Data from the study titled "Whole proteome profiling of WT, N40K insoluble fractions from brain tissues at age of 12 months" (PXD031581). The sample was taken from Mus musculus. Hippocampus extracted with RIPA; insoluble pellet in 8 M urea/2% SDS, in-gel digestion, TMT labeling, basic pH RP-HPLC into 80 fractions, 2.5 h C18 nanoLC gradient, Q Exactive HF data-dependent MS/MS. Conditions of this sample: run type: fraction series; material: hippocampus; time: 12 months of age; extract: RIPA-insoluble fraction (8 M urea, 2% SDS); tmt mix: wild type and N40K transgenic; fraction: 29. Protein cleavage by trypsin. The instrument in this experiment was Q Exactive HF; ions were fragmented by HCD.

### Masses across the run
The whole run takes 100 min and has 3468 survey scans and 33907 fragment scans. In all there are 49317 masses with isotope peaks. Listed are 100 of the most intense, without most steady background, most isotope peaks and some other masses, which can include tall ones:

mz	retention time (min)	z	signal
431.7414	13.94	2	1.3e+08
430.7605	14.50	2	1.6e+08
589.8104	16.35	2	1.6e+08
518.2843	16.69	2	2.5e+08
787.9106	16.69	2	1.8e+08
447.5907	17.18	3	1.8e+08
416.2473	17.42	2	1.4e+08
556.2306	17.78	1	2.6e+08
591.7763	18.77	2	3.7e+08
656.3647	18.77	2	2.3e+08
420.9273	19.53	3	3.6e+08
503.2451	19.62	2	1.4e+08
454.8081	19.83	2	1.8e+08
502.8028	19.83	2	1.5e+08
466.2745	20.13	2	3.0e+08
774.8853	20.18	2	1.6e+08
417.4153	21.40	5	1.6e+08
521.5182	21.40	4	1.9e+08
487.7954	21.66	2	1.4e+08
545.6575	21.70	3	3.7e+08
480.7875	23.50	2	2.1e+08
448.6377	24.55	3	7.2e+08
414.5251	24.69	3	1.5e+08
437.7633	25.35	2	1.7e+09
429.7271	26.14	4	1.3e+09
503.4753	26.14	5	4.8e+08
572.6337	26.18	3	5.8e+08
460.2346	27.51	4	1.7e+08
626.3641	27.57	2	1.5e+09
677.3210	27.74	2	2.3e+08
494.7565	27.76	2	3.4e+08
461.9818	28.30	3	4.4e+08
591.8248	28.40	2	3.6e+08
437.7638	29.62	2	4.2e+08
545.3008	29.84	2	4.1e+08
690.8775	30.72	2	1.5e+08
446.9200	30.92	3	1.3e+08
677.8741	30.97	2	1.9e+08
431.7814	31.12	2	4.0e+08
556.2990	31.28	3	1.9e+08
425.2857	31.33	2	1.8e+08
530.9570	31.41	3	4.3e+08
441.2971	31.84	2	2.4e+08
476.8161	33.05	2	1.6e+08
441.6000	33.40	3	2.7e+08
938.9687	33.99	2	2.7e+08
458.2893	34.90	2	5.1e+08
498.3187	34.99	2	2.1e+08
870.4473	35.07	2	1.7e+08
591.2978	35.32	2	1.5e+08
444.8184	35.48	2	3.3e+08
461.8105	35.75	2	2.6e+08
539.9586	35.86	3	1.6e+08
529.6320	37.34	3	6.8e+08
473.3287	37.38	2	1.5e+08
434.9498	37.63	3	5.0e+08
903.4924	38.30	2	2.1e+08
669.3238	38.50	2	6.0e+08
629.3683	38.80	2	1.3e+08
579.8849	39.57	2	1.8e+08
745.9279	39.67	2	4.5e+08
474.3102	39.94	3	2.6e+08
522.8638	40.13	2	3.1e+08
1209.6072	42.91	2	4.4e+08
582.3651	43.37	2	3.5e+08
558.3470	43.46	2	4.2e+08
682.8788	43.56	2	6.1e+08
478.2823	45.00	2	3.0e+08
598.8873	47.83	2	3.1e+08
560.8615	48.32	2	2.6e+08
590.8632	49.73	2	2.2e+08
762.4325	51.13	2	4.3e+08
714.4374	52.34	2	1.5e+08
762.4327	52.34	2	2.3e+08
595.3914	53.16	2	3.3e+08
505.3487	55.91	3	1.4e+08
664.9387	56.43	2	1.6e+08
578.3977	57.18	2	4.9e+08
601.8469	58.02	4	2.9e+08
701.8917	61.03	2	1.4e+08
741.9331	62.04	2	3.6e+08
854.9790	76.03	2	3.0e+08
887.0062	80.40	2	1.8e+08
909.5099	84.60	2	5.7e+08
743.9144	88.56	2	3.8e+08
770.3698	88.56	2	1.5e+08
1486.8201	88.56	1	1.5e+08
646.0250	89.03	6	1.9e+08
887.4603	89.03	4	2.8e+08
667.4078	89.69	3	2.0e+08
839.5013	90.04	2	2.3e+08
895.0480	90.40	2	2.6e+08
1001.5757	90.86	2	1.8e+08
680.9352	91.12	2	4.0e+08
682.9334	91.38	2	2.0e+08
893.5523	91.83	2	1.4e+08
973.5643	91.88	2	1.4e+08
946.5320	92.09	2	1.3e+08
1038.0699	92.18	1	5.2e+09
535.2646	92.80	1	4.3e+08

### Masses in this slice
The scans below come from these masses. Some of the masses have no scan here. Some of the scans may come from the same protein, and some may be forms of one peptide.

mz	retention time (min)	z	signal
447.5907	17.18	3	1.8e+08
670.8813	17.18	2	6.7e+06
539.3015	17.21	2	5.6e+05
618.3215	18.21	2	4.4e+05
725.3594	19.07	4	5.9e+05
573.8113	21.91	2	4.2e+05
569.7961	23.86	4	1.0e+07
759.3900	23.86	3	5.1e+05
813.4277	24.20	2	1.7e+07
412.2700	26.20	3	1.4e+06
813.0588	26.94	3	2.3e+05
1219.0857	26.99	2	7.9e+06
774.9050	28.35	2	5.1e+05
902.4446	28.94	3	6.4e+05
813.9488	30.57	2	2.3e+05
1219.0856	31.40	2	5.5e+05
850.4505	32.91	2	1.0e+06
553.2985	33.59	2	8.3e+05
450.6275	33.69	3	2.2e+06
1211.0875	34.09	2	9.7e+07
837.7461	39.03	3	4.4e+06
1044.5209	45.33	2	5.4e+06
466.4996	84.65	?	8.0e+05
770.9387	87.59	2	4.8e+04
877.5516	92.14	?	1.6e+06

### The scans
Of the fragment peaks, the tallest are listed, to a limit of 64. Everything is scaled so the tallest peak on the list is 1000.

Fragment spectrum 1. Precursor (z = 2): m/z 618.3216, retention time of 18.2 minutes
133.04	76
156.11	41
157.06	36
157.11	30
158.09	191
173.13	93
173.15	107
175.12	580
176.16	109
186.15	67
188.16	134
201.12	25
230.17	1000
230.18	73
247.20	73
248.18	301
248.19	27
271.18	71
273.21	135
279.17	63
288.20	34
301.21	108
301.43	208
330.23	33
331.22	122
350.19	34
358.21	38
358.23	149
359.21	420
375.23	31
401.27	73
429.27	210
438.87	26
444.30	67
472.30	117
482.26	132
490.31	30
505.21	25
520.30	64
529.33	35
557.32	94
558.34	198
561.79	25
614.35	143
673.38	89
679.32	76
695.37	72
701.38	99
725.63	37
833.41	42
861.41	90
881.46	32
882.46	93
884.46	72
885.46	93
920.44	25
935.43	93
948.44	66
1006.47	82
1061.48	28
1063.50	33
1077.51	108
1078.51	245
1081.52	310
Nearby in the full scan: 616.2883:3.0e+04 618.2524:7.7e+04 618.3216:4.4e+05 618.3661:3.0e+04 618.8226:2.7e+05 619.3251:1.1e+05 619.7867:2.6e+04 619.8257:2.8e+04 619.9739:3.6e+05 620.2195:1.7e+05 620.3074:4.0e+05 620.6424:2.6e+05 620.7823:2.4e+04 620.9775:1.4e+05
Ions assigned: 175.12 is y1 +R, 288.20 is y2 +L, 375.23 is y3 +S, 935.43 is y8, 301.21 is b1 +[TMT6plex]-A, 701.38 is b5, 861.41 is b6 +C[Carbamidomethyl], 948.44 is b7 +S, 157.11 is y1-H2O, 158.09 is y1-NH3, 271.18 is y2-NH3, 358.21 is y3-NH3, 273.21 is a1, 920.44 is a7, 133.04 is immonium C(cam), 230.17 is cleaved tag
Assignment: [TMT6plex]-AAEEAC[Carbamidomethyl]SLR
ID confidence: toss-up, 40%

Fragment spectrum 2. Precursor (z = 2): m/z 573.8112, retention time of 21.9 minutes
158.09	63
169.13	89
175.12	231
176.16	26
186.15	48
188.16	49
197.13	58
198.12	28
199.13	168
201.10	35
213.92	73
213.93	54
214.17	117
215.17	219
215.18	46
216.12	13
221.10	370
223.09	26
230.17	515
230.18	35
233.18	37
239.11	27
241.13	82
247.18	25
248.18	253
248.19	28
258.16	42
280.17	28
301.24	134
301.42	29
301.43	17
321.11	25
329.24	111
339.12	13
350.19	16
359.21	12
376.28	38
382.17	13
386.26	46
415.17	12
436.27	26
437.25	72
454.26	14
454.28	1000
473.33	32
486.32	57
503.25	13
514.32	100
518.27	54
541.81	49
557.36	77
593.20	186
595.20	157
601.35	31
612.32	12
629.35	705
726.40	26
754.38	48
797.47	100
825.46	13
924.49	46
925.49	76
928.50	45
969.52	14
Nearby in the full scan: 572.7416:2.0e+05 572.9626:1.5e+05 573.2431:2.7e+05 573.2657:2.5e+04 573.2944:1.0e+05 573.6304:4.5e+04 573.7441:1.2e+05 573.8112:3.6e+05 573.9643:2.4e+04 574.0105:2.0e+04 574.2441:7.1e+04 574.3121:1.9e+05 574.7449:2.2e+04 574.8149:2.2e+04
Ions assigned: 175.12 is y1 +R, 518.27 is y4 +PVM[Oxidation], 329.24 is b1 +[TMT6plex]-V, 386.26 is b2 +G, 514.32 is b3 +Q, 629.35 is b4 +D, 726.40 is b5 +P, 825.46 is b6 +V, 158.09 is y1-NH3, 258.16 is y2-CH4SO, 454.28 is y4-CH4SO, 754.38 is y7-CH4SO, 612.32 is b4-NH3, 301.24 is a1, 486.32 is a3, 601.35 is a4, 797.47 is a6, 541.81 is parent-CH4SO²⁺, 230.17 is cleaved tag
Assignment: [TMT6plex]-VGQDPVM[Oxidation]R
ID confidence: near certain, 99%

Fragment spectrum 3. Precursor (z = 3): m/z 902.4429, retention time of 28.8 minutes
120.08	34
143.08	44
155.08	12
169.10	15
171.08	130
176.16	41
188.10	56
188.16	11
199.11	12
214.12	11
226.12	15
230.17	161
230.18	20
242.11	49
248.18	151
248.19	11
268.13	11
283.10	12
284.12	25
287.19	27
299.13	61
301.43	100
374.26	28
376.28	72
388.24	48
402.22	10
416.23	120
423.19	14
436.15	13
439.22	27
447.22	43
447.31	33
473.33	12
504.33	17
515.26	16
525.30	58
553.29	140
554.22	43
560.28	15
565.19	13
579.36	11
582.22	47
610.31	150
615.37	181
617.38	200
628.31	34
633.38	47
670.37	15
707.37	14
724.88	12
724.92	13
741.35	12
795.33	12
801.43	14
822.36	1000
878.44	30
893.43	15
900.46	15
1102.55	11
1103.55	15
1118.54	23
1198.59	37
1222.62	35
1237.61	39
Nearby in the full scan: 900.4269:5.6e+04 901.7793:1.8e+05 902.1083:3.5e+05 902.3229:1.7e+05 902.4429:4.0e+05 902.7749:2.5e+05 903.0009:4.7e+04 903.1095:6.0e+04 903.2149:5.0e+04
Ions assigned: 376.28 is y1 +K[TMT6plex], 447.31 is y2 +A, 504.33 is y3 +G, 617.38 is y4 +P[Oxidation], 287.19 is b1 +[TMT6plex]-G, 416.23 is b2 +E, 553.29 is b3 +H, 610.31 is b4 +G, 707.37 is b5 +P, 439.22 is b7²⁺ +P[Oxidation]G, 1102.55 is b10 +PAG, 900.46 is y7-NH3, 1198.59 is y10-NH3, 388.24 is a2, 525.30 is a3, 226.12 is int. GPA, 242.11 is int. P[Oxidation]GA, 268.13 is int. GPP[Oxidation], 299.13 is int. P[Oxidation]GQ, 120.08 is immonium F, 230.17 is cleaved tag
Assignment: [TMT6plex]-GEHGPP[Oxidation]GPAGFP[Oxidation]GAP[Oxidation]GQNGEP[Oxidation]GAK[TMT6plex]
ID confidence: long shot, 30%
Other possibilities: [TMT6plex]-GEHGP[Oxidation]P[Oxidation]GPAGFPGAP[Oxidation]GQNGEP[Oxidation]GAK[TMT6plex] [long shot, 5%]
Same sequence; the site is what is uncertain.

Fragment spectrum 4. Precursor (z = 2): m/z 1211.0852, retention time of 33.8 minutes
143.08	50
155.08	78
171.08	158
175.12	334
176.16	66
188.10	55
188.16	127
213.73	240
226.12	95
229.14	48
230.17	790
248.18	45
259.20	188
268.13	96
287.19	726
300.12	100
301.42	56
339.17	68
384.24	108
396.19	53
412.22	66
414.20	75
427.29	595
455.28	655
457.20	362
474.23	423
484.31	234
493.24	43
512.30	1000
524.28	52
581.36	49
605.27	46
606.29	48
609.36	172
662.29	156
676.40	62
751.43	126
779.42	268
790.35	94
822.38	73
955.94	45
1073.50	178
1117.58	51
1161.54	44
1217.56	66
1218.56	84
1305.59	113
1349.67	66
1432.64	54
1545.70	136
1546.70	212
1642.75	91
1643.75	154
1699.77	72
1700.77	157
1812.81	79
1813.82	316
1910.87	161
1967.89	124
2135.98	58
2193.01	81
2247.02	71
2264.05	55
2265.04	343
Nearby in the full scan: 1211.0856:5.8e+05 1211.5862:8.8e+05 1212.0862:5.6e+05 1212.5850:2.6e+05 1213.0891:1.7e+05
Ions assigned: 175.12 is y1 +R, 474.23 is y4 +P[Oxidation]GE, 605.27 is y5 +M, 662.29 is y6 +G, 790.35 is y7 +Q, 1073.50 is y10 +P[Oxidation]GL, 1217.56 is y12 +GS, 1432.64 is y15 +GAS, 1545.70 is y16 +P[Oxidation], 1642.75 is y17 +P, 1699.77 is y18 +G, 1812.81 is y19 +P[Oxidation], 287.19 is b1 +[TMT6plex]-G, 384.24 is b2 +P, 455.28 is b3 +A, 512.30 is b4 +G, 609.36 is b5 +P, 779.42 is b7 +P[Oxidation]G, 1117.58 is b11, 457.20 is y4-NH3, 259.20 is a1, 427.29 is a3, 484.31 is a4, 581.36 is a5, 751.43 is a7, 143.08 is int. P[Oxidation]G-CO, 155.08 is int. GP, 171.08 is int. P[Oxidation]G, 226.12 is int. PAG, 268.13 is int. GPP[Oxidation], 300.12 is int. P[Oxidation]GE, 339.17 is int. AGPP[Oxidation], 412.22 is int. P[Oxidation]GLQ, 493.24 is int. PAGPP[Oxidation]G, 230.17 is cleaved tag, 1218.56 is y12 M+1, 1546.70 is y16 M+1, 1643.75 is y17 M+1
Assignment: [TMT6plex]-GPAGPP[Oxidation]GPP[Oxidation]GASGSP[Oxidation]GLQGMP[Oxidation]GER
ID confidence: likely, 75%

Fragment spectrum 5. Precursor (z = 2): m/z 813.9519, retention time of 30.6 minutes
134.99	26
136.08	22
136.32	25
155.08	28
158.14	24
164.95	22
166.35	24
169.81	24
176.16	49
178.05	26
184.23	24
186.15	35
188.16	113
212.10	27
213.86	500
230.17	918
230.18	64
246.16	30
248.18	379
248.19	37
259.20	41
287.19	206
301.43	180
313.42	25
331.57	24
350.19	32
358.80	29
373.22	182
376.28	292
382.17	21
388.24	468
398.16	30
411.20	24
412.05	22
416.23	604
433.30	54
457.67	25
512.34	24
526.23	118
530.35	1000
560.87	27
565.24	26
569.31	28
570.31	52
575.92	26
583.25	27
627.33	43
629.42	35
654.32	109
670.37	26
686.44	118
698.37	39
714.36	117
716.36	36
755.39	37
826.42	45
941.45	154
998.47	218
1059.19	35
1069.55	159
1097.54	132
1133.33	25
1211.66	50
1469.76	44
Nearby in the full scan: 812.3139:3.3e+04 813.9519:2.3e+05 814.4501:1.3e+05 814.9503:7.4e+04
Ions assigned: 376.28 is y1 +K[TMT6plex], 433.30 is y2 +G, 530.35 is y3 +P, 629.42 is y4 +V, 686.44 is y5 +G, 1211.66 is y12, 287.19 is b1 +[TMT6plex]-G, 416.23 is b2 +E, 570.31 is b4 +PG, 627.33 is b5 +G, 698.37 is b6 +A, 755.39 is b7 +G, 826.42 is b8 +A, 941.45 is b9 +D, 998.47 is b10 +G, 1097.54 is b11 +V, 512.34 is y3-H2O, 259.20 is a1, 388.24 is a2, 670.37 is a6, 1069.55 is a11, 155.08 is int. PG, 212.10 is int. PGG, 411.20 is int. PGGAGA, 230.17 is cleaved tag
Assignment: [TMT6plex]-GEPGGAGADGVPGK[TMT6plex]
ID confidence: very likely, 90%

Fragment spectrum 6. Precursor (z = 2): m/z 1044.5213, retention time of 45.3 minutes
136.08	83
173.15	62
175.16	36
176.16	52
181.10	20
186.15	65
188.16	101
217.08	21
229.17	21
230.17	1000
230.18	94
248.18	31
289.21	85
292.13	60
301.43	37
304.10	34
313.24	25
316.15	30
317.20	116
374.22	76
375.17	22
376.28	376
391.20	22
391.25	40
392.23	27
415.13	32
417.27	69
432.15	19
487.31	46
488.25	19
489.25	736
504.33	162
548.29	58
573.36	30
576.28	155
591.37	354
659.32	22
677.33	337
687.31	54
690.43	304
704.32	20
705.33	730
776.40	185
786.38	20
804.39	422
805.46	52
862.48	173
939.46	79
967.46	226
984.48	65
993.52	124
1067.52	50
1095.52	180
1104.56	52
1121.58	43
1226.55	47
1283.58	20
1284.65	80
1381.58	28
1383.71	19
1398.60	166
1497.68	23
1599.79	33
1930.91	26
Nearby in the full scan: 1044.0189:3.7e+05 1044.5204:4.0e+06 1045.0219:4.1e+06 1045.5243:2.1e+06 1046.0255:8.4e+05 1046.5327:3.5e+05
Ions assigned: 376.28 is y1 +K[TMT6plex], 504.33 is y2 +Q, 591.37 is y3 +S, 690.43 is y4 +V, 805.46 is y5 +D, 862.48 is y6 +G, 993.52 is y7 +M, 1121.58 is y8 +Q, 1284.65 is y9 +Y, 1383.71 is y10 +V, 1599.79 is y12 +SE, 317.20 is b1 +[TMT6plex]-S, 374.22 is b2 +G, 489.25 is b3 +D, 576.28 is b4 +S, 705.33 is b5 +E, 804.39 is b6 +V, 967.46 is b7 +Y, 1095.52 is b8 +Q, 1226.55 is b9 +M, 1283.58 is b10 +G, 1398.60 is b11 +D, 1497.68 is b12 +V, 487.31 is y2-NH3, 573.36 is y3-H2O, 1104.56 is y8-NH3, 687.31 is b5-H2O, 786.38 is b6-H2O, 1381.58 is b11-NH3, 289.21 is a1, 548.29 is a4, 677.33 is a5, 776.40 is a6, 939.46 is a7, 1067.52 is a8, 217.08 is int. SE, 292.13 is int. YQ, 304.10 is int. MGD, 316.15 is int. SEV, 391.20 is int. VYQ, 432.15 is int. QMGD, 136.08 is immonium Y, 230.17 is cleaved tag
Assignment: [TMT6plex]-SGDSEVYQMGDVSQK[TMT6plex]
ID confidence: near certain, 99%

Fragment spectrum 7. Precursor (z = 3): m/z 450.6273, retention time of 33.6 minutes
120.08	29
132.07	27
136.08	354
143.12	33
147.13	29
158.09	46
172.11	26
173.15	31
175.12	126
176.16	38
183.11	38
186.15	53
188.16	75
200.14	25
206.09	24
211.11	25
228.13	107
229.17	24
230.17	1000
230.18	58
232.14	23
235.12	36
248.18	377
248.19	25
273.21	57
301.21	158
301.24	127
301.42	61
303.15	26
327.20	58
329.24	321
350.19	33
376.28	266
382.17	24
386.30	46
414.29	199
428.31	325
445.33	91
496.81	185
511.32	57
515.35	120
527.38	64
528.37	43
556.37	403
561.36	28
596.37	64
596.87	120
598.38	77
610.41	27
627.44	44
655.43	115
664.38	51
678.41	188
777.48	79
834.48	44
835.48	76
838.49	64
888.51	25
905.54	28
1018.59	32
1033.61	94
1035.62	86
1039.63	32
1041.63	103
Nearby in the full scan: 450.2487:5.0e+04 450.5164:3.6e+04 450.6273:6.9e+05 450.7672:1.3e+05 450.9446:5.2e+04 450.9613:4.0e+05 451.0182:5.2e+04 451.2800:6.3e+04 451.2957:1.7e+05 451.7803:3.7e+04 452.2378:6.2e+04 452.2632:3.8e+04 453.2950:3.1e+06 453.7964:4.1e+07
Ions assigned: 376.28 is y1 +K[TMT6plex], 511.32 is y6²⁺, 329.24 is b1 +[TMT6plex]-V, 428.31 is b2 +V, 556.37 is b3 +Q, 655.43 is b4 +V, 515.35 is y2-NH3, 678.41 is y3-NH3, 777.48 is y4-NH3, 905.54 is y5-NH3, 301.24 is a1, 528.37 is a3, 627.44 is a4, 327.20 is int. VQV, 136.08 is immonium Y, 230.17 is cleaved tag
Assignment: [TMT6plex]-VVQVYRK[TMT6plex]
ID confidence: near certain, 98%

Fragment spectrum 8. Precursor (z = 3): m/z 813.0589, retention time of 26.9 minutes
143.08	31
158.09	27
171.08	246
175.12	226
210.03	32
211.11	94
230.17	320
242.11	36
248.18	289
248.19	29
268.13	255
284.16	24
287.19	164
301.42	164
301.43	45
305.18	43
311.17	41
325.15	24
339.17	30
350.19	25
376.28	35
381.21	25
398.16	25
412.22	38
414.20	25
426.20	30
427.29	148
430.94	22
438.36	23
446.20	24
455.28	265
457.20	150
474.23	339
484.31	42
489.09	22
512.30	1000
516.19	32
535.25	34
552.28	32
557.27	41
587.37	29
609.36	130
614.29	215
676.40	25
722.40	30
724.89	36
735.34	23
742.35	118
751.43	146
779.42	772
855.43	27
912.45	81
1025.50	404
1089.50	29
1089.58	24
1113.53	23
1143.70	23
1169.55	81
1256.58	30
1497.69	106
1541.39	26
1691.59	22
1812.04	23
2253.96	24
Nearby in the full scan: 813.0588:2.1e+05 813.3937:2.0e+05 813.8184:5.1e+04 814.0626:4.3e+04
Ions assigned: 175.12 is y1 +R, 474.23 is y4 +P[Oxidation]GE, 1089.50 is y10, 287.19 is b1 +[TMT6plex]-G, 455.28 is b3 +PA, 512.30 is b4 +G, 609.36 is b5 +P, 722.40 is b6 +P[Oxidation], 779.42 is b7 +G, 158.09 is y1-NH3, 457.20 is y4-NH3, 557.27 is y5-CH4SO, 614.29 is y6-CH4SO, 742.35 is y7-CH4SO, 855.43 is y8-CH4SO, 912.45 is y9-CH4SO, 1025.50 is y10-CH4SO, 1169.55 is y12-CH4SO, 1256.58 is y13-CH4SO, 1497.69 is y16-CH4SO, 427.29 is a3, 484.31 is a4, 751.43 is a7, 143.08 is int. P[Oxidation]G-CO, 171.08 is int. P[Oxidation]G, 211.11 is int. PP[Oxidation], 242.11 is int. P[Oxidation]GA, 268.13 is int. GPP[Oxidation], 284.16 is int. P[Oxidation]GL, 325.15 is int. GPP[Oxidation]G, 339.17 is int. AGPP[Oxidation], 412.22 is int. P[Oxidation]GLQ, 426.20 is int. PP[Oxidation]GAS, 446.20 is int. LQGM[Oxidation], 535.25 is int. PP[Oxidation]GPP[Oxidation]G, 230.17 is cleaved tag
Assignment: [TMT6plex]-GPAGPP[Oxidation]GPP[Oxidation]GASGSP[Oxidation]GLQGM[Oxidation]P[Oxidation]GER
ID confidence: long shot, 35%

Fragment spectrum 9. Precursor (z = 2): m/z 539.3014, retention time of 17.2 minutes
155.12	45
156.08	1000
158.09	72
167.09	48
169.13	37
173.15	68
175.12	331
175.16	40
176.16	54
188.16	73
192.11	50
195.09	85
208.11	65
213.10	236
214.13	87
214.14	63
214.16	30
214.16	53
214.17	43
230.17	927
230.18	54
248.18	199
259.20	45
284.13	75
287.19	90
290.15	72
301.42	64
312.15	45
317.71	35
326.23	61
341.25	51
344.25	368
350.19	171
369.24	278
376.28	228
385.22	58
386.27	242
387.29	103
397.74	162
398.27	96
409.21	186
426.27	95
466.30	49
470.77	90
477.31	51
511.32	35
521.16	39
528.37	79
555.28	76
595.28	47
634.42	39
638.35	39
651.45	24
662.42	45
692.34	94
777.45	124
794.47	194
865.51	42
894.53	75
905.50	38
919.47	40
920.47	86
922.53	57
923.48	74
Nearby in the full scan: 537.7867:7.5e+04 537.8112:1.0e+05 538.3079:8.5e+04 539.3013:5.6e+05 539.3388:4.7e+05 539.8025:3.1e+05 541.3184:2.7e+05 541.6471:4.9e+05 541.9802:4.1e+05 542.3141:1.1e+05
Ions assigned: 156.08 is y1 +H, 213.10 is y2 +G, 284.13 is y3 +A, 595.28 is y6 +PVD, 692.34 is y7 +P, 386.27 is b1 +[TMT6plex]-R, 794.47 is b5, 397.74 is b5²⁺, 865.51 is b6 +A, 922.53 is b7 +G, 195.09 is y2-H2O, 466.30 is b2-NH3, 662.42 is b4-NH3, 777.45 is b5-NH3, 905.50 is b7-NH3, 894.53 is a7, 312.15 is int. PVD, 409.21 is int. PPVD, 230.17 is cleaved tag
Assignment: [TMT6plex]-RPPVDAGH
ID confidence: very likely, 90%

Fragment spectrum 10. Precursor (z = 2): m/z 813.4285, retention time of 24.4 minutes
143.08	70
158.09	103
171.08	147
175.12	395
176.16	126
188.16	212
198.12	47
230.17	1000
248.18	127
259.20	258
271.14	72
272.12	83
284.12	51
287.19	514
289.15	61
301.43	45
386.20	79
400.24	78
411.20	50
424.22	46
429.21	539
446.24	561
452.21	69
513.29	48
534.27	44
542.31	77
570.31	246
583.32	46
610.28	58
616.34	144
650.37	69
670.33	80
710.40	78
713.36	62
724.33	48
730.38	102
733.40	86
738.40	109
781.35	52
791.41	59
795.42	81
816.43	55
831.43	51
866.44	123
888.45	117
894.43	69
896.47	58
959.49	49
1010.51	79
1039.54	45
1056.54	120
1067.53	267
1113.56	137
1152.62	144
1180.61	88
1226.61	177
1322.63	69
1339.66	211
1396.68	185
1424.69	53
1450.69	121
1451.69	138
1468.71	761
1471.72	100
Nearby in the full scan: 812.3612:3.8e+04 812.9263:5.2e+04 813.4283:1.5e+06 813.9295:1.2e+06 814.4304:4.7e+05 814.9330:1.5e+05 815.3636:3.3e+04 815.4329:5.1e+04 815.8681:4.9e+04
Ions assigned: 175.12 is y1 +R, 446.24 is y4 +P[Oxidation]GT, 616.34 is y6 +GI, 730.38 is y7 +N, 831.43 is y8 +T, 888.45 is y9 +G, 959.49 is y10 +A, 1056.54 is y11 +P, 1113.56 is y12 +G, 1226.61 is y13 +P[Oxidation], 1339.66 is y14 +P[Oxidation], 670.33 is y14²⁺, 287.19 is b1 +[TMT6plex]-G, 400.24 is b2 +P[Oxidation], 513.29 is b3 +P[Oxidation], 570.31 is b4 +G, 738.40 is b6 +PA, 795.42 is b7 +G, 896.47 is b8 +T, 1010.51 is b9 +N, 1067.53 is b10 +G, 1180.61 is b11 +I, 158.09 is y1-NH3, 429.21 is y4-NH3, 713.36 is y7-NH3, 1322.63 is y14-NH3, 259.20 is a1, 542.31 is a4, 710.40 is a6, 1039.54 is a10, 1152.62 is a11, 143.08 is int. P[Oxidation]G-CO, 171.08 is int. P[Oxidation]G, 272.12 is int. P[Oxidation]GT, 284.12 is int. P[Oxidation]P[Oxidation]G, 386.20 is int. TNGI, 452.21 is int. P[Oxidation]P[Oxidation]GPA, 230.17 is cleaved tag
Assignment: [TMT6plex]-GP[Oxidation]P[Oxidation]GPAGTNGIP[Oxidation]GTR
ID confidence: likely, 75%

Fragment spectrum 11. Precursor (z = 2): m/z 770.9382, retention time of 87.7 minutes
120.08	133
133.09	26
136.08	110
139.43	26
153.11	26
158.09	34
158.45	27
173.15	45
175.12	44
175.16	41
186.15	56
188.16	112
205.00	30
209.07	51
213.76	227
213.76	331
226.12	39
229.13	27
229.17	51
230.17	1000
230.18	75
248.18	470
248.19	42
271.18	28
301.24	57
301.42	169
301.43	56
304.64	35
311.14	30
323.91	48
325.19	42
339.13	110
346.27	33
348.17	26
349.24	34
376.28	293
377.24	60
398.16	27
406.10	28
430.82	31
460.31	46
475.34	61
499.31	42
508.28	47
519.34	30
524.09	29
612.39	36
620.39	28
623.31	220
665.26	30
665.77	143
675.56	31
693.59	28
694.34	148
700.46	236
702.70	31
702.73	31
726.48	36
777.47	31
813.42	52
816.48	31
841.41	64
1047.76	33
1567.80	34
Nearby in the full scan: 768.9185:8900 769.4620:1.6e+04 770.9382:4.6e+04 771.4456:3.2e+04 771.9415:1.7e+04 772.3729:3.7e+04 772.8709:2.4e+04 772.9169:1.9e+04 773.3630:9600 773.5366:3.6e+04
Ions assigned: 376.28 is y1 +K[TMT6plex], 475.34 is y2 +V, 700.46 is y4 +PQ, 377.24 is b1 +[TMT6plex]-F, 508.28 is b2 +M, 623.31 is b3 +D, 694.34 is b4 +A, 841.41 is b5 +F, 349.24 is a1, 813.42 is a5, 325.19 is int. PQV, 120.08 is immonium F, 230.17 is cleaved tag
Assignment: [TMT6plex]-FMDAFPQVK[TMT6plex]
ID confidence: near certain, 99%

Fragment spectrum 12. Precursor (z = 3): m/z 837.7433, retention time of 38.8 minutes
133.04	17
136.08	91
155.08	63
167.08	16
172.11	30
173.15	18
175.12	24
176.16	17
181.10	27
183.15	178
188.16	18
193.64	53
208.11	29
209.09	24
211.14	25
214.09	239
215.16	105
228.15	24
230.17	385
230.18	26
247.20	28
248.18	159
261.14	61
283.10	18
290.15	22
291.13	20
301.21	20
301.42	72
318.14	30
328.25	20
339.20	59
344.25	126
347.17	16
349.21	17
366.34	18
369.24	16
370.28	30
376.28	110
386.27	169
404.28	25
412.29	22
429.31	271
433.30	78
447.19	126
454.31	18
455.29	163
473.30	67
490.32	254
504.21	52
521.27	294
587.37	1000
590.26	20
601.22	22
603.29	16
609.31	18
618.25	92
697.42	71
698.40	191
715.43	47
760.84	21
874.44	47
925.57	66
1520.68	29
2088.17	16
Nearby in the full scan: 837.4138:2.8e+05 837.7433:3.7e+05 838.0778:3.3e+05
Ions assigned: nothing assigned
Assignment: none found

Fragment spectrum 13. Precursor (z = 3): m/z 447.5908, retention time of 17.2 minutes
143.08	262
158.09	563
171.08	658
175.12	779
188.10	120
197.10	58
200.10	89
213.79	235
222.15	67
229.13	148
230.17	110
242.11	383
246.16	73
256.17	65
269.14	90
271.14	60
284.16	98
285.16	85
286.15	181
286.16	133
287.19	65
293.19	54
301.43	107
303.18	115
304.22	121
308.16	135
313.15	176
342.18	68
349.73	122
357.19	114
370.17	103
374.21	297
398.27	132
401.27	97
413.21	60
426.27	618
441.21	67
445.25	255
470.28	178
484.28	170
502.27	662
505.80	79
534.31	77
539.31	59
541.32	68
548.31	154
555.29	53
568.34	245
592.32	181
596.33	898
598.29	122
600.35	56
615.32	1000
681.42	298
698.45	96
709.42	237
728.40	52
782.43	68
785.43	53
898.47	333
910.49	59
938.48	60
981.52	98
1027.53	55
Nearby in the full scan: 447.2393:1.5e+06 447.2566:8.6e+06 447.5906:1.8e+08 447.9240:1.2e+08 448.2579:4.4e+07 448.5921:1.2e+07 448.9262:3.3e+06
Ions assigned: 175.12 is y1 +R, 246.16 is y2 +A, 303.18 is y3 +G, 374.21 is y4 +A, 445.25 is y5 +A, 502.27 is y6 +G, 615.32 is y7 +P[Oxidation], 308.16 is y7²⁺, 728.40 is y8 +L, 785.43 is y9 +G, 898.47 is y10 +P[Oxidation], 287.19 is b1 +[TMT6plex]-G, 222.15 is b2²⁺ +R, 484.28 is b8²⁺, 548.31 is b10²⁺ +AG, 158.09 is y1-NH3, 229.13 is y2-NH3, 286.15 is y3-NH3, 357.19 is y4-NH3, 598.29 is y7-NH3, 426.27 is b2-NH3, 539.31 is b3-NH3, 596.33 is b4-NH3, 709.42 is b5-NH3, 143.08 is int. AA, 171.08 is int. P[Oxidation]G, 200.10 is int. GAA, 242.11 is int. P[Oxidation]GA, 271.14 is int. AAGA, 284.16 is int. P[Oxidation]GL, 313.15 is int. P[Oxidation]GAA, 370.17 is int. P[Oxidation]GAAG, 441.21 is int. P[Oxidation]GAAGA, 230.17 is cleaved tag
Assignment: [TMT6plex]-GRP[Oxidation]GLP[Oxidation]GAAGAR
ID confidence: very likely, 90%

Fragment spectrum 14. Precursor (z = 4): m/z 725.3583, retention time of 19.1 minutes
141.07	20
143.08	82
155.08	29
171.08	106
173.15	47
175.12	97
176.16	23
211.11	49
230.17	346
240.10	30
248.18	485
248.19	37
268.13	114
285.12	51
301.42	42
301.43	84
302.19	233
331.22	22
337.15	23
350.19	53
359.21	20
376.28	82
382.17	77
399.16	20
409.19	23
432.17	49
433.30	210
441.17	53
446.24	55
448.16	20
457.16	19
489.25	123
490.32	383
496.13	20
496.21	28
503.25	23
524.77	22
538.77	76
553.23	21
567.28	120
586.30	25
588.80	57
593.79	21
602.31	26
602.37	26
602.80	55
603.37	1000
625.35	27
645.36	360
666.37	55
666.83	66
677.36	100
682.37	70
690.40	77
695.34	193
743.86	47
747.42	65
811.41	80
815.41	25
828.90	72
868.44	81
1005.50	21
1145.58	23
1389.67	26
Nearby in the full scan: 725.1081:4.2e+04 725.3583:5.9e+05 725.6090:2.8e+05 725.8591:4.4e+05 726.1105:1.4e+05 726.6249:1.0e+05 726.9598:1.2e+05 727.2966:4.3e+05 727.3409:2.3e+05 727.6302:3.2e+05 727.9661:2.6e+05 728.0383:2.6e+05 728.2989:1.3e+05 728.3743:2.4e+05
Ions assigned: 376.28 is y1 +K[TMT6plex], 433.30 is y2 +G, 490.32 is y3 +G, 603.37 is y4 +P[Oxidation], 302.19 is y4²⁺, 690.40 is y5 +S, 747.42 is y6 +G, 1145.58 is y10, 586.30 is b4, 811.41 is b6 +PQ, 868.44 is b7 +G, 1005.50 is b8 +H, 503.25 is b8²⁺, 538.77 is b9²⁺ +A, 567.28 is b10²⁺ +G, 602.80 is b11²⁺ +A, 666.83 is b12²⁺ +Q, 1389.67 is b13 +G, 695.34 is b13²⁺, 743.86 is b14²⁺ +P, 828.90 is b16²⁺ +P[Oxidation]G, 593.79 is b11-H2O²⁺, 143.08 is int. P[Oxidation]G-CO, 155.08 is int. GP, 171.08 is int. P[Oxidation]G, 211.11 is int. PP[Oxidation], 268.13 is int. P[Oxidation]GP, 285.12 is int. P[Oxidation]GN, 382.17 is int. PP[Oxidation]GN, 399.16 is int. P[Oxidation]GNN, 496.21 is int. PP[Oxidation]GNN, 553.23 is int. PP[Oxidation]GNNG, 230.17 is cleaved tag
Assignment: [TMT6plex]-GEP[Oxidation]GPQGHAGAQGPP[Oxidation]GPP[Oxidation]GNNGSP[Oxidation]GGK[TMT6plex]
ID confidence: likely, 70%

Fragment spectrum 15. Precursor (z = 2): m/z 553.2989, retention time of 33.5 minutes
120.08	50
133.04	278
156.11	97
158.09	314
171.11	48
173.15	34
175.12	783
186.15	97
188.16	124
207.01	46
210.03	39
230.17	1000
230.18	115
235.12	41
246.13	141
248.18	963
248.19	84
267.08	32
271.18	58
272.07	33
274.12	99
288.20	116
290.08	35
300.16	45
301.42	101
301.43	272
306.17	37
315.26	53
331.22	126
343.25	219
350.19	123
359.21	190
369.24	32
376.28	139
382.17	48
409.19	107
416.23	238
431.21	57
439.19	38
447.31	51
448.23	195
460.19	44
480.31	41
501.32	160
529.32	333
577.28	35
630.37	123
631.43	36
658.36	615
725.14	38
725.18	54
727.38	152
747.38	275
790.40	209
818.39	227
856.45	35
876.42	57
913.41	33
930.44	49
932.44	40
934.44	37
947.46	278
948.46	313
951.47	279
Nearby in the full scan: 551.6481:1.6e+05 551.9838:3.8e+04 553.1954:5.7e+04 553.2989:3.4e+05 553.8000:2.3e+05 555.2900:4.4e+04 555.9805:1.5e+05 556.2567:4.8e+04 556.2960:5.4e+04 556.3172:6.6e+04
Ions assigned: 175.12 is y1 +R, 288.20 is y2 +L, 448.23 is y3 +C[Carbamidomethyl], 577.28 is y4 +E, 747.38 is y6 +GL, 359.21 is b1 +[TMT6plex]-E, 416.23 is b2 +G, 529.32 is b3 +L, 658.36 is b4 +E, 818.39 is b5 +C[Carbamidomethyl], 158.09 is y1-NH3, 271.18 is y2-NH3, 431.21 is y3-NH3, 331.22 is a1, 501.32 is a3, 630.37 is a4, 790.40 is a5, 300.16 is int. GLE, 460.19 is int. GLEC[Carbamidomethyl], 133.04 is immonium C(cam), 230.17 is cleaved tag
Assignment: [TMT6plex]-EGLEC[Carbamidomethyl]LR
ID confidence: near certain, 99%

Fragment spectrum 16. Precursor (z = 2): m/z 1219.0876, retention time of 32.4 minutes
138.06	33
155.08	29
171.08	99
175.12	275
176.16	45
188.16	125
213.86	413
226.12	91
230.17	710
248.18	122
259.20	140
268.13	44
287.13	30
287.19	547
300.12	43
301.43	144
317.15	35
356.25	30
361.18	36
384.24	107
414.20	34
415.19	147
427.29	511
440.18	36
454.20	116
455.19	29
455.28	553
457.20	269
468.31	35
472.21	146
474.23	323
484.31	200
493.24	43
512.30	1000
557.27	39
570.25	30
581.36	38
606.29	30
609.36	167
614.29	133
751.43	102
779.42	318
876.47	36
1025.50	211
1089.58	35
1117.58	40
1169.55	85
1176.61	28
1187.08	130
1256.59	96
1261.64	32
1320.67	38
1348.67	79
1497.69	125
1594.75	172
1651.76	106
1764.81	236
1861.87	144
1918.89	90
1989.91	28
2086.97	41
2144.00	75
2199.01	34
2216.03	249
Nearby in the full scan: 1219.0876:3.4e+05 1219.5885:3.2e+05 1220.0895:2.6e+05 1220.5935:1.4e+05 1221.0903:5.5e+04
Ions assigned: 175.12 is y1 +R, 361.18 is y3 +GE, 474.23 is y4 +P[Oxidation], 287.19 is b1 +[TMT6plex]-G, 384.24 is b2 +P, 455.28 is b3 +A, 512.30 is b4 +G, 609.36 is b5 +P, 779.42 is b7 +P[Oxidation]G, 876.47 is b8 +P, 1117.58 is b11 +P[Oxidation]GA, 1261.64 is b13 +SG, 1348.67 is b14 +S, 287.13 is y2-NH3, 457.20 is y4-NH3, 557.27 is y5-CH4SO, 614.29 is y6-CH4SO, 1025.50 is y10-CH4SO, 1169.55 is y12-CH4SO, 1256.59 is y13-CH4SO, 1497.69 is y16-CH4SO, 1594.75 is y17-CH4SO, 1651.76 is y18-CH4SO, 1764.81 is y19-CH4SO, 1861.87 is y20-CH4SO, 1918.89 is y21-CH4SO, 2086.97 is y23-CH4SO, 259.20 is a1, 356.25 is a2, 427.29 is a3, 484.31 is a4, 581.36 is a5, 751.43 is a7, 1089.58 is a11, 1320.67 is a14, 1187.08 is parent-CH4SO²⁺, 155.08 is int. GP, 171.08 is int. P[Oxidation]G, 226.12 is int. PAG, 268.13 is int. GPP[Oxidation], 300.12 is int. P[Oxidation]GE, 493.24 is int. PAGPP[Oxidation]G, 230.17 is cleaved tag
Assignment: [TMT6plex]-GPAGPP[Oxidation]GPP[Oxidation]GASGSP[Oxidation]GLQGM[Oxidation]P[Oxidation]GER
ID confidence: likely, 70%

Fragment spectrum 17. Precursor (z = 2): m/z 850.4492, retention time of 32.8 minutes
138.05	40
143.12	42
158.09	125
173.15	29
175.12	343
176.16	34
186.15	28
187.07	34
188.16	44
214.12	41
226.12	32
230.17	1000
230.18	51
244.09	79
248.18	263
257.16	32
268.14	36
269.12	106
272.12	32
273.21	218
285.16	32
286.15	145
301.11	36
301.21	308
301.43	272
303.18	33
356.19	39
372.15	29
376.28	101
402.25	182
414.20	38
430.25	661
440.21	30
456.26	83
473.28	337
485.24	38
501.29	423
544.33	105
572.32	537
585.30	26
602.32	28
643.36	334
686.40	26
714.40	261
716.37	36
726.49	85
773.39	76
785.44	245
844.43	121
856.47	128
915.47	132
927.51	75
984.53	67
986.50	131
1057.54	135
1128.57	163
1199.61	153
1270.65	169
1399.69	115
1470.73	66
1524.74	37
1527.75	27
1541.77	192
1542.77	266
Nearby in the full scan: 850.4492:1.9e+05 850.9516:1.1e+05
Ions assigned: 175.12 is y1 +R, 303.18 is y2 +Q, 473.28 is y4 +GL, 602.32 is y5 +E, 716.37 is y7 +GG, 773.39 is y8 +G, 844.43 is y9 +A, 915.47 is y10 +A, 986.50 is y11 +A, 1057.54 is y12 +A, 1128.57 is y13 +A, 1199.61 is y14 +A, 1270.65 is y15 +A, 1399.69 is y16 +E, 301.21 is b1 +[TMT6plex]-A, 430.25 is b2 +E, 501.29 is b3 +A, 572.32 is b4 +A, 643.36 is b5 +A, 714.40 is b6 +A, 785.44 is b7 +A, 856.47 is b8 +A, 927.51 is b9 +A, 984.53 is b10 +G, 158.09 is y1-NH3, 286.15 is y2-NH3, 456.26 is y4-NH3, 585.30 is y5-NH3, 485.24 is y11-NH3²⁺, 273.21 is a1, 402.25 is a2, 544.33 is a4, 686.40 is a6, 187.07 is int. GE, 214.12 is int. AAA, 244.09 is int. GGE, 272.12 is int. EAA, 285.16 is int. AAAA, 301.11 is int. GGGE, 230.17 is cleaved tag
Assignment: [TMT6plex]-AEAAAAAAAGGGEGLQR
ID confidence: near certain, 99%

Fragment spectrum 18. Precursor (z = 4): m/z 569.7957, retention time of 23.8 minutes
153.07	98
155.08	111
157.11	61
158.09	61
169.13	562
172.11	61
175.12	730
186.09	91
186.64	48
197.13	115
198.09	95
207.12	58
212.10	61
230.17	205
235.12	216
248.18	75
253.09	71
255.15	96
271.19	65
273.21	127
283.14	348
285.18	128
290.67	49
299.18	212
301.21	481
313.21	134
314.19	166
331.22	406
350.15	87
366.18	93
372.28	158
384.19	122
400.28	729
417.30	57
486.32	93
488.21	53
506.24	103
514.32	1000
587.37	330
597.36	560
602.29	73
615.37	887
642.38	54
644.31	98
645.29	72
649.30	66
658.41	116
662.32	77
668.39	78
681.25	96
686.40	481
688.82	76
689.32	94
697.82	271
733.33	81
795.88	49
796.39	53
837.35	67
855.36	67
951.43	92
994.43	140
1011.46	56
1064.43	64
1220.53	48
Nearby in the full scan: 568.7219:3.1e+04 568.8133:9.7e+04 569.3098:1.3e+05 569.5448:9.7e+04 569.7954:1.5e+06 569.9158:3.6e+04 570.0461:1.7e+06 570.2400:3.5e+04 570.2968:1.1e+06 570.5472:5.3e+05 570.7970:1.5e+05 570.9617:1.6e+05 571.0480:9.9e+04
Ions assigned: 175.12 is y1 +R, 331.22 is y2 +R, 662.32 is y5 +ESD, 1011.46 is y8 +PHD, 506.24 is y8²⁺, 649.30 is y11²⁺ +GQT, 697.82 is y12²⁺ +P, 795.88 is y14²⁺ +PV, 301.21 is b1 +[TMT6plex]-A, 400.28 is b2 +V, 514.32 is b3 +N, 615.37 is b4 +T, 686.40 is b5 +A, 157.11 is y1-H2O, 158.09 is y1-NH3, 313.21 is y2-H2O, 314.19 is y2-NH3, 644.31 is y5-H2O, 645.29 is y5-NH3, 994.43 is y8-NH3, 688.82 is y12-H2O²⁺, 689.32 is y12-NH3²⁺, 597.36 is b4-H2O, 668.39 is b5-H2O, 273.21 is a1, 372.28 is a2, 486.32 is a3, 587.37 is a4, 658.41 is a5, 155.08 is int. PG, 169.13 is int. PV-CO, 186.09 is int. GQ, 197.13 is int. PV, 207.12 is int. PH-CO, 235.12 is int. PH, 253.09 is int. HD, 283.14 is int. PGQ, 350.15 is int. PHD, 384.19 is int. NTAP, 488.21 is int. ESDR, 681.25 is int. PHDESD, 230.17 is cleaved tag, 796.39 is y14²⁺ M+1
Assignment: [TMT6plex]-AVNTAPVPGQTPHDESDRR
ID confidence: near certain, 99%

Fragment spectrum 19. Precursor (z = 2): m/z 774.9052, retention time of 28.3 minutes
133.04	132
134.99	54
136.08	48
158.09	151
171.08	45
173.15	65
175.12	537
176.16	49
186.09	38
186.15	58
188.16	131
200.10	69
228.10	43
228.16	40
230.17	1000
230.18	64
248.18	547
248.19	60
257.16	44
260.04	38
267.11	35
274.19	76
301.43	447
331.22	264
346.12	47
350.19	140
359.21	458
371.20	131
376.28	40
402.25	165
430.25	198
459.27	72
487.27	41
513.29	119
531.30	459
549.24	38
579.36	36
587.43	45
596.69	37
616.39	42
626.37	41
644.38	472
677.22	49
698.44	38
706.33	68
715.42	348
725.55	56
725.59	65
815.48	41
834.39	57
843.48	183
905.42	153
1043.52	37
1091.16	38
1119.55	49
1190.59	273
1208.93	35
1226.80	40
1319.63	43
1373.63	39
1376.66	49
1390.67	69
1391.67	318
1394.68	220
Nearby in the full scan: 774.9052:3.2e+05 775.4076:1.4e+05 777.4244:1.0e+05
Ions assigned: 175.12 is y1 +R, 274.19 is y2 +V, 459.27 is y4 +AN, 706.33 is y6 +SC[Carbamidomethyl], 834.39 is y7 +Q, 905.42 is y8 +A, 1119.55 is y10 +TL, 1190.59 is y11 +A, 359.21 is b1 +[TMT6plex]-E, 430.25 is b2 +A, 531.30 is b3 +T, 644.38 is b4 +L, 715.42 is b5 +A, 843.48 is b6 +Q, 158.09 is y1-NH3, 257.16 is y2-NH3, 371.20 is y3-NH3, 513.29 is b3-H2O, 626.37 is b4-H2O, 331.22 is a1, 402.25 is a2, 616.39 is a4, 815.48 is a6, 186.09 is int. AN, 200.10 is int. AQ, 346.12 is int. C[Carbamidomethyl]AN, 133.04 is immonium C(cam), 230.17 is cleaved tag
Assignment: [TMT6plex]-EATLAQSC[Carbamidomethyl]ANVR
ID confidence: near certain, 99%

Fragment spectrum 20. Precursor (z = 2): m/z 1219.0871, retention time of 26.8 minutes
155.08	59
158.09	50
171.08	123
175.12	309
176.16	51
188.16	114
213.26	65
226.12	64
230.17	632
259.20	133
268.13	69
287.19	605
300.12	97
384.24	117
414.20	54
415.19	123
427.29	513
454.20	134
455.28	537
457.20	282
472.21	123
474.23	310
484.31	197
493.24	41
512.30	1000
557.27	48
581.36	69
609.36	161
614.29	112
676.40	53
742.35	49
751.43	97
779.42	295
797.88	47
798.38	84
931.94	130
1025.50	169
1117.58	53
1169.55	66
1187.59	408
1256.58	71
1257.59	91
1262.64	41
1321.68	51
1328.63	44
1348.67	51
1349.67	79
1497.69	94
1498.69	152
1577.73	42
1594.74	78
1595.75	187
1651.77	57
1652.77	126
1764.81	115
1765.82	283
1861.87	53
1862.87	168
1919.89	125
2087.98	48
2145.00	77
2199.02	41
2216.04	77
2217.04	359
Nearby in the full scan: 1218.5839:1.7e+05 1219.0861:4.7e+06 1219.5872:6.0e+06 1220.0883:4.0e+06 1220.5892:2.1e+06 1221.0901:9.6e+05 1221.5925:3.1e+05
Ions assigned: 175.12 is y1 +R, 474.23 is y4 +P[Oxidation]GE, 287.19 is b1 +[TMT6plex]-G, 384.24 is b2 +P, 455.28 is b3 +A, 512.30 is b4 +G, 609.36 is b5 +P, 779.42 is b7 +P[Oxidation]G, 1117.58 is b11, 1348.67 is b14 +SGS, 158.09 is y1-NH3, 457.20 is y4-NH3, 557.27 is y5-CH4SO, 614.29 is y6-CH4SO, 742.35 is y7-CH4SO, 1025.50 is y10-CH4SO, 1169.55 is y12-CH4SO, 1256.58 is y13-CH4SO, 1497.69 is y16-CH4SO, 1594.74 is y17-CH4SO, 1651.77 is y18-CH4SO, 1764.81 is y19-CH4SO, 1861.87 is y20-CH4SO, 259.20 is a1, 427.29 is a3, 484.31 is a4, 581.36 is a5, 751.43 is a7, 155.08 is int. GP, 171.08 is int. P[Oxidation]G, 226.12 is int. PAG, 268.13 is int. GPP[Oxidation], 300.12 is int. P[Oxidation]GE, 493.24 is int. PAGPP[Oxidation]G, 230.17 is cleaved tag, 1257.59 is y13-CH4SO M+1, 1349.67 is b14 M+1, 1498.69 is y16-CH4SO M+1
Assignment: [TMT6plex]-GPAGPP[Oxidation]GPP[Oxidation]GASGSP[Oxidation]GLQGM[Oxidation]P[Oxidation]GER
ID confidence: long shot, 35%

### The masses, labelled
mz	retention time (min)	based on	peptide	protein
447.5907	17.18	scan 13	[TMT6plex]-GRP[Oxidation]GLP[Oxidation]GAAGAR	Col3a1
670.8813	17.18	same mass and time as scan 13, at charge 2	[TMT6plex]-GRP[Oxidation]GLP[Oxidation]GAAGAR	Col3a1
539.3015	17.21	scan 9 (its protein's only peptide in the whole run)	[TMT6plex]-RPPVDAGH	Smim13 (rests on one peptide)
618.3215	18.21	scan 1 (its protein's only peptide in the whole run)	[TMT6plex]-AAEEAC[Carbamidomethyl]SLR (only a guess)	Clec14a, if the peptide is right (rests on one peptide)
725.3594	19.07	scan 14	[TMT6plex]-GEP[Oxidation]GPQGHAGAQGPP[Oxidation]GPP[Oxidation]GNNGSP[Oxidation]GGK[TMT6plex] (uncertain)	Col3a1, if the peptide is right
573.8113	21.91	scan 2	[TMT6plex]-VGQDPVM[Oxidation]R	Ssbp1
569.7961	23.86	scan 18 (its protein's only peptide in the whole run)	[TMT6plex]-AVNTAPVPGQTPHDESDRR	Syt7 (or a close relative) (rests on one peptide)
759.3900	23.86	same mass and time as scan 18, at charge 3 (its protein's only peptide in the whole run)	[TMT6plex]-AVNTAPVPGQTPHDESDRR	Syt7 (or a close relative) (rests on one peptide)
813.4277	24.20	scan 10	[TMT6plex]-GP[Oxidation]P[Oxidation]GPAGTNGIP[Oxidation]GTR (uncertain)	Col3a1, if the peptide is right
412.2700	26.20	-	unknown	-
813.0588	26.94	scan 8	[TMT6plex]-GPAGPP[Oxidation]GPP[Oxidation]GASGSP[Oxidation]GLQGM[Oxidation]P[Oxidation]GER (only a guess)	Col3a1, if the peptide is right
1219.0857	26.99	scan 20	[TMT6plex]-GPAGPP[Oxidation]GPP[Oxidation]GASGSP[Oxidation]GLQGM[Oxidation]P[Oxidation]GER (only a guess)	Col3a1, if the peptide is right
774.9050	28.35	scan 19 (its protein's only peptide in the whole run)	[TMT6plex]-EATLAQSC[Carbamidomethyl]ANVR	Kcnh1 (rests on one peptide)
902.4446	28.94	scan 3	[TMT6plex]-GEHGPP[Oxidation]GPAGFP[Oxidation]GAP[Oxidation]GQNGEP[Oxidation]GAK[TMT6plex] (only a guess)	Col3a1, if the peptide is right
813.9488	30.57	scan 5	[TMT6plex]-GEPGGAGADGVPGK[TMT6plex]	Col3a1
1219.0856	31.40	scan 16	[TMT6plex]-GPAGPP[Oxidation]GPP[Oxidation]GASGSP[Oxidation]GLQGM[Oxidation]P[Oxidation]GER (uncertain)	Col3a1, if the peptide is right
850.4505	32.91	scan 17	[TMT6plex]-AEAAAAAAAGGGEGLQR	Adcy2
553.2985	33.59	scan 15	[TMT6plex]-EGLEC[Carbamidomethyl]LR	Adcy2 (or a close relative)
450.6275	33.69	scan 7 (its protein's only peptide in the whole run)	[TMT6plex]-VVQVYRK[TMT6plex]	Rpl26 (or a close relative) (rests on one peptide)
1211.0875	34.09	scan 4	[TMT6plex]-GPAGPP[Oxidation]GPP[Oxidation]GASGSP[Oxidation]GLQGMP[Oxidation]GER (uncertain)	Col3a1, if the peptide is right
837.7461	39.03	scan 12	unknown	-
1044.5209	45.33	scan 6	[TMT6plex]-SGDSEVYQMGDVSQK[TMT6plex]	Ssbp1
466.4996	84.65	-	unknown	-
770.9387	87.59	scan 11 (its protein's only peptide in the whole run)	[TMT6plex]-FMDAFPQVK[TMT6plex]	Apol8 (rests on one peptide)
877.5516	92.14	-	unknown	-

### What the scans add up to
- Scans 2 and 6: 2 peptides of Single-stranded DNA-binding protein, mitochondrial (Ssbp1, Q9CYR0). These scans cover residues 39-46 and 67-81 of its 152 residues.
- Scans 5 and 13: 2 peptides of Collagen alpha-1(III) chain (Col3a1, P08121). These scans cover residues 308-319 and 743-756 of its 1464 residues. Scans 3, 4, 8, 10, 14, 16 and 20 may belong here too.
- Scans 15 and 17: 2 peptides of Adenylate cyclase type 2 (Adcy2, Q80TL1). These scans cover residues 11-27 and 907-913 of its 1090 residues. 1 of the peptides could also come from a close relative.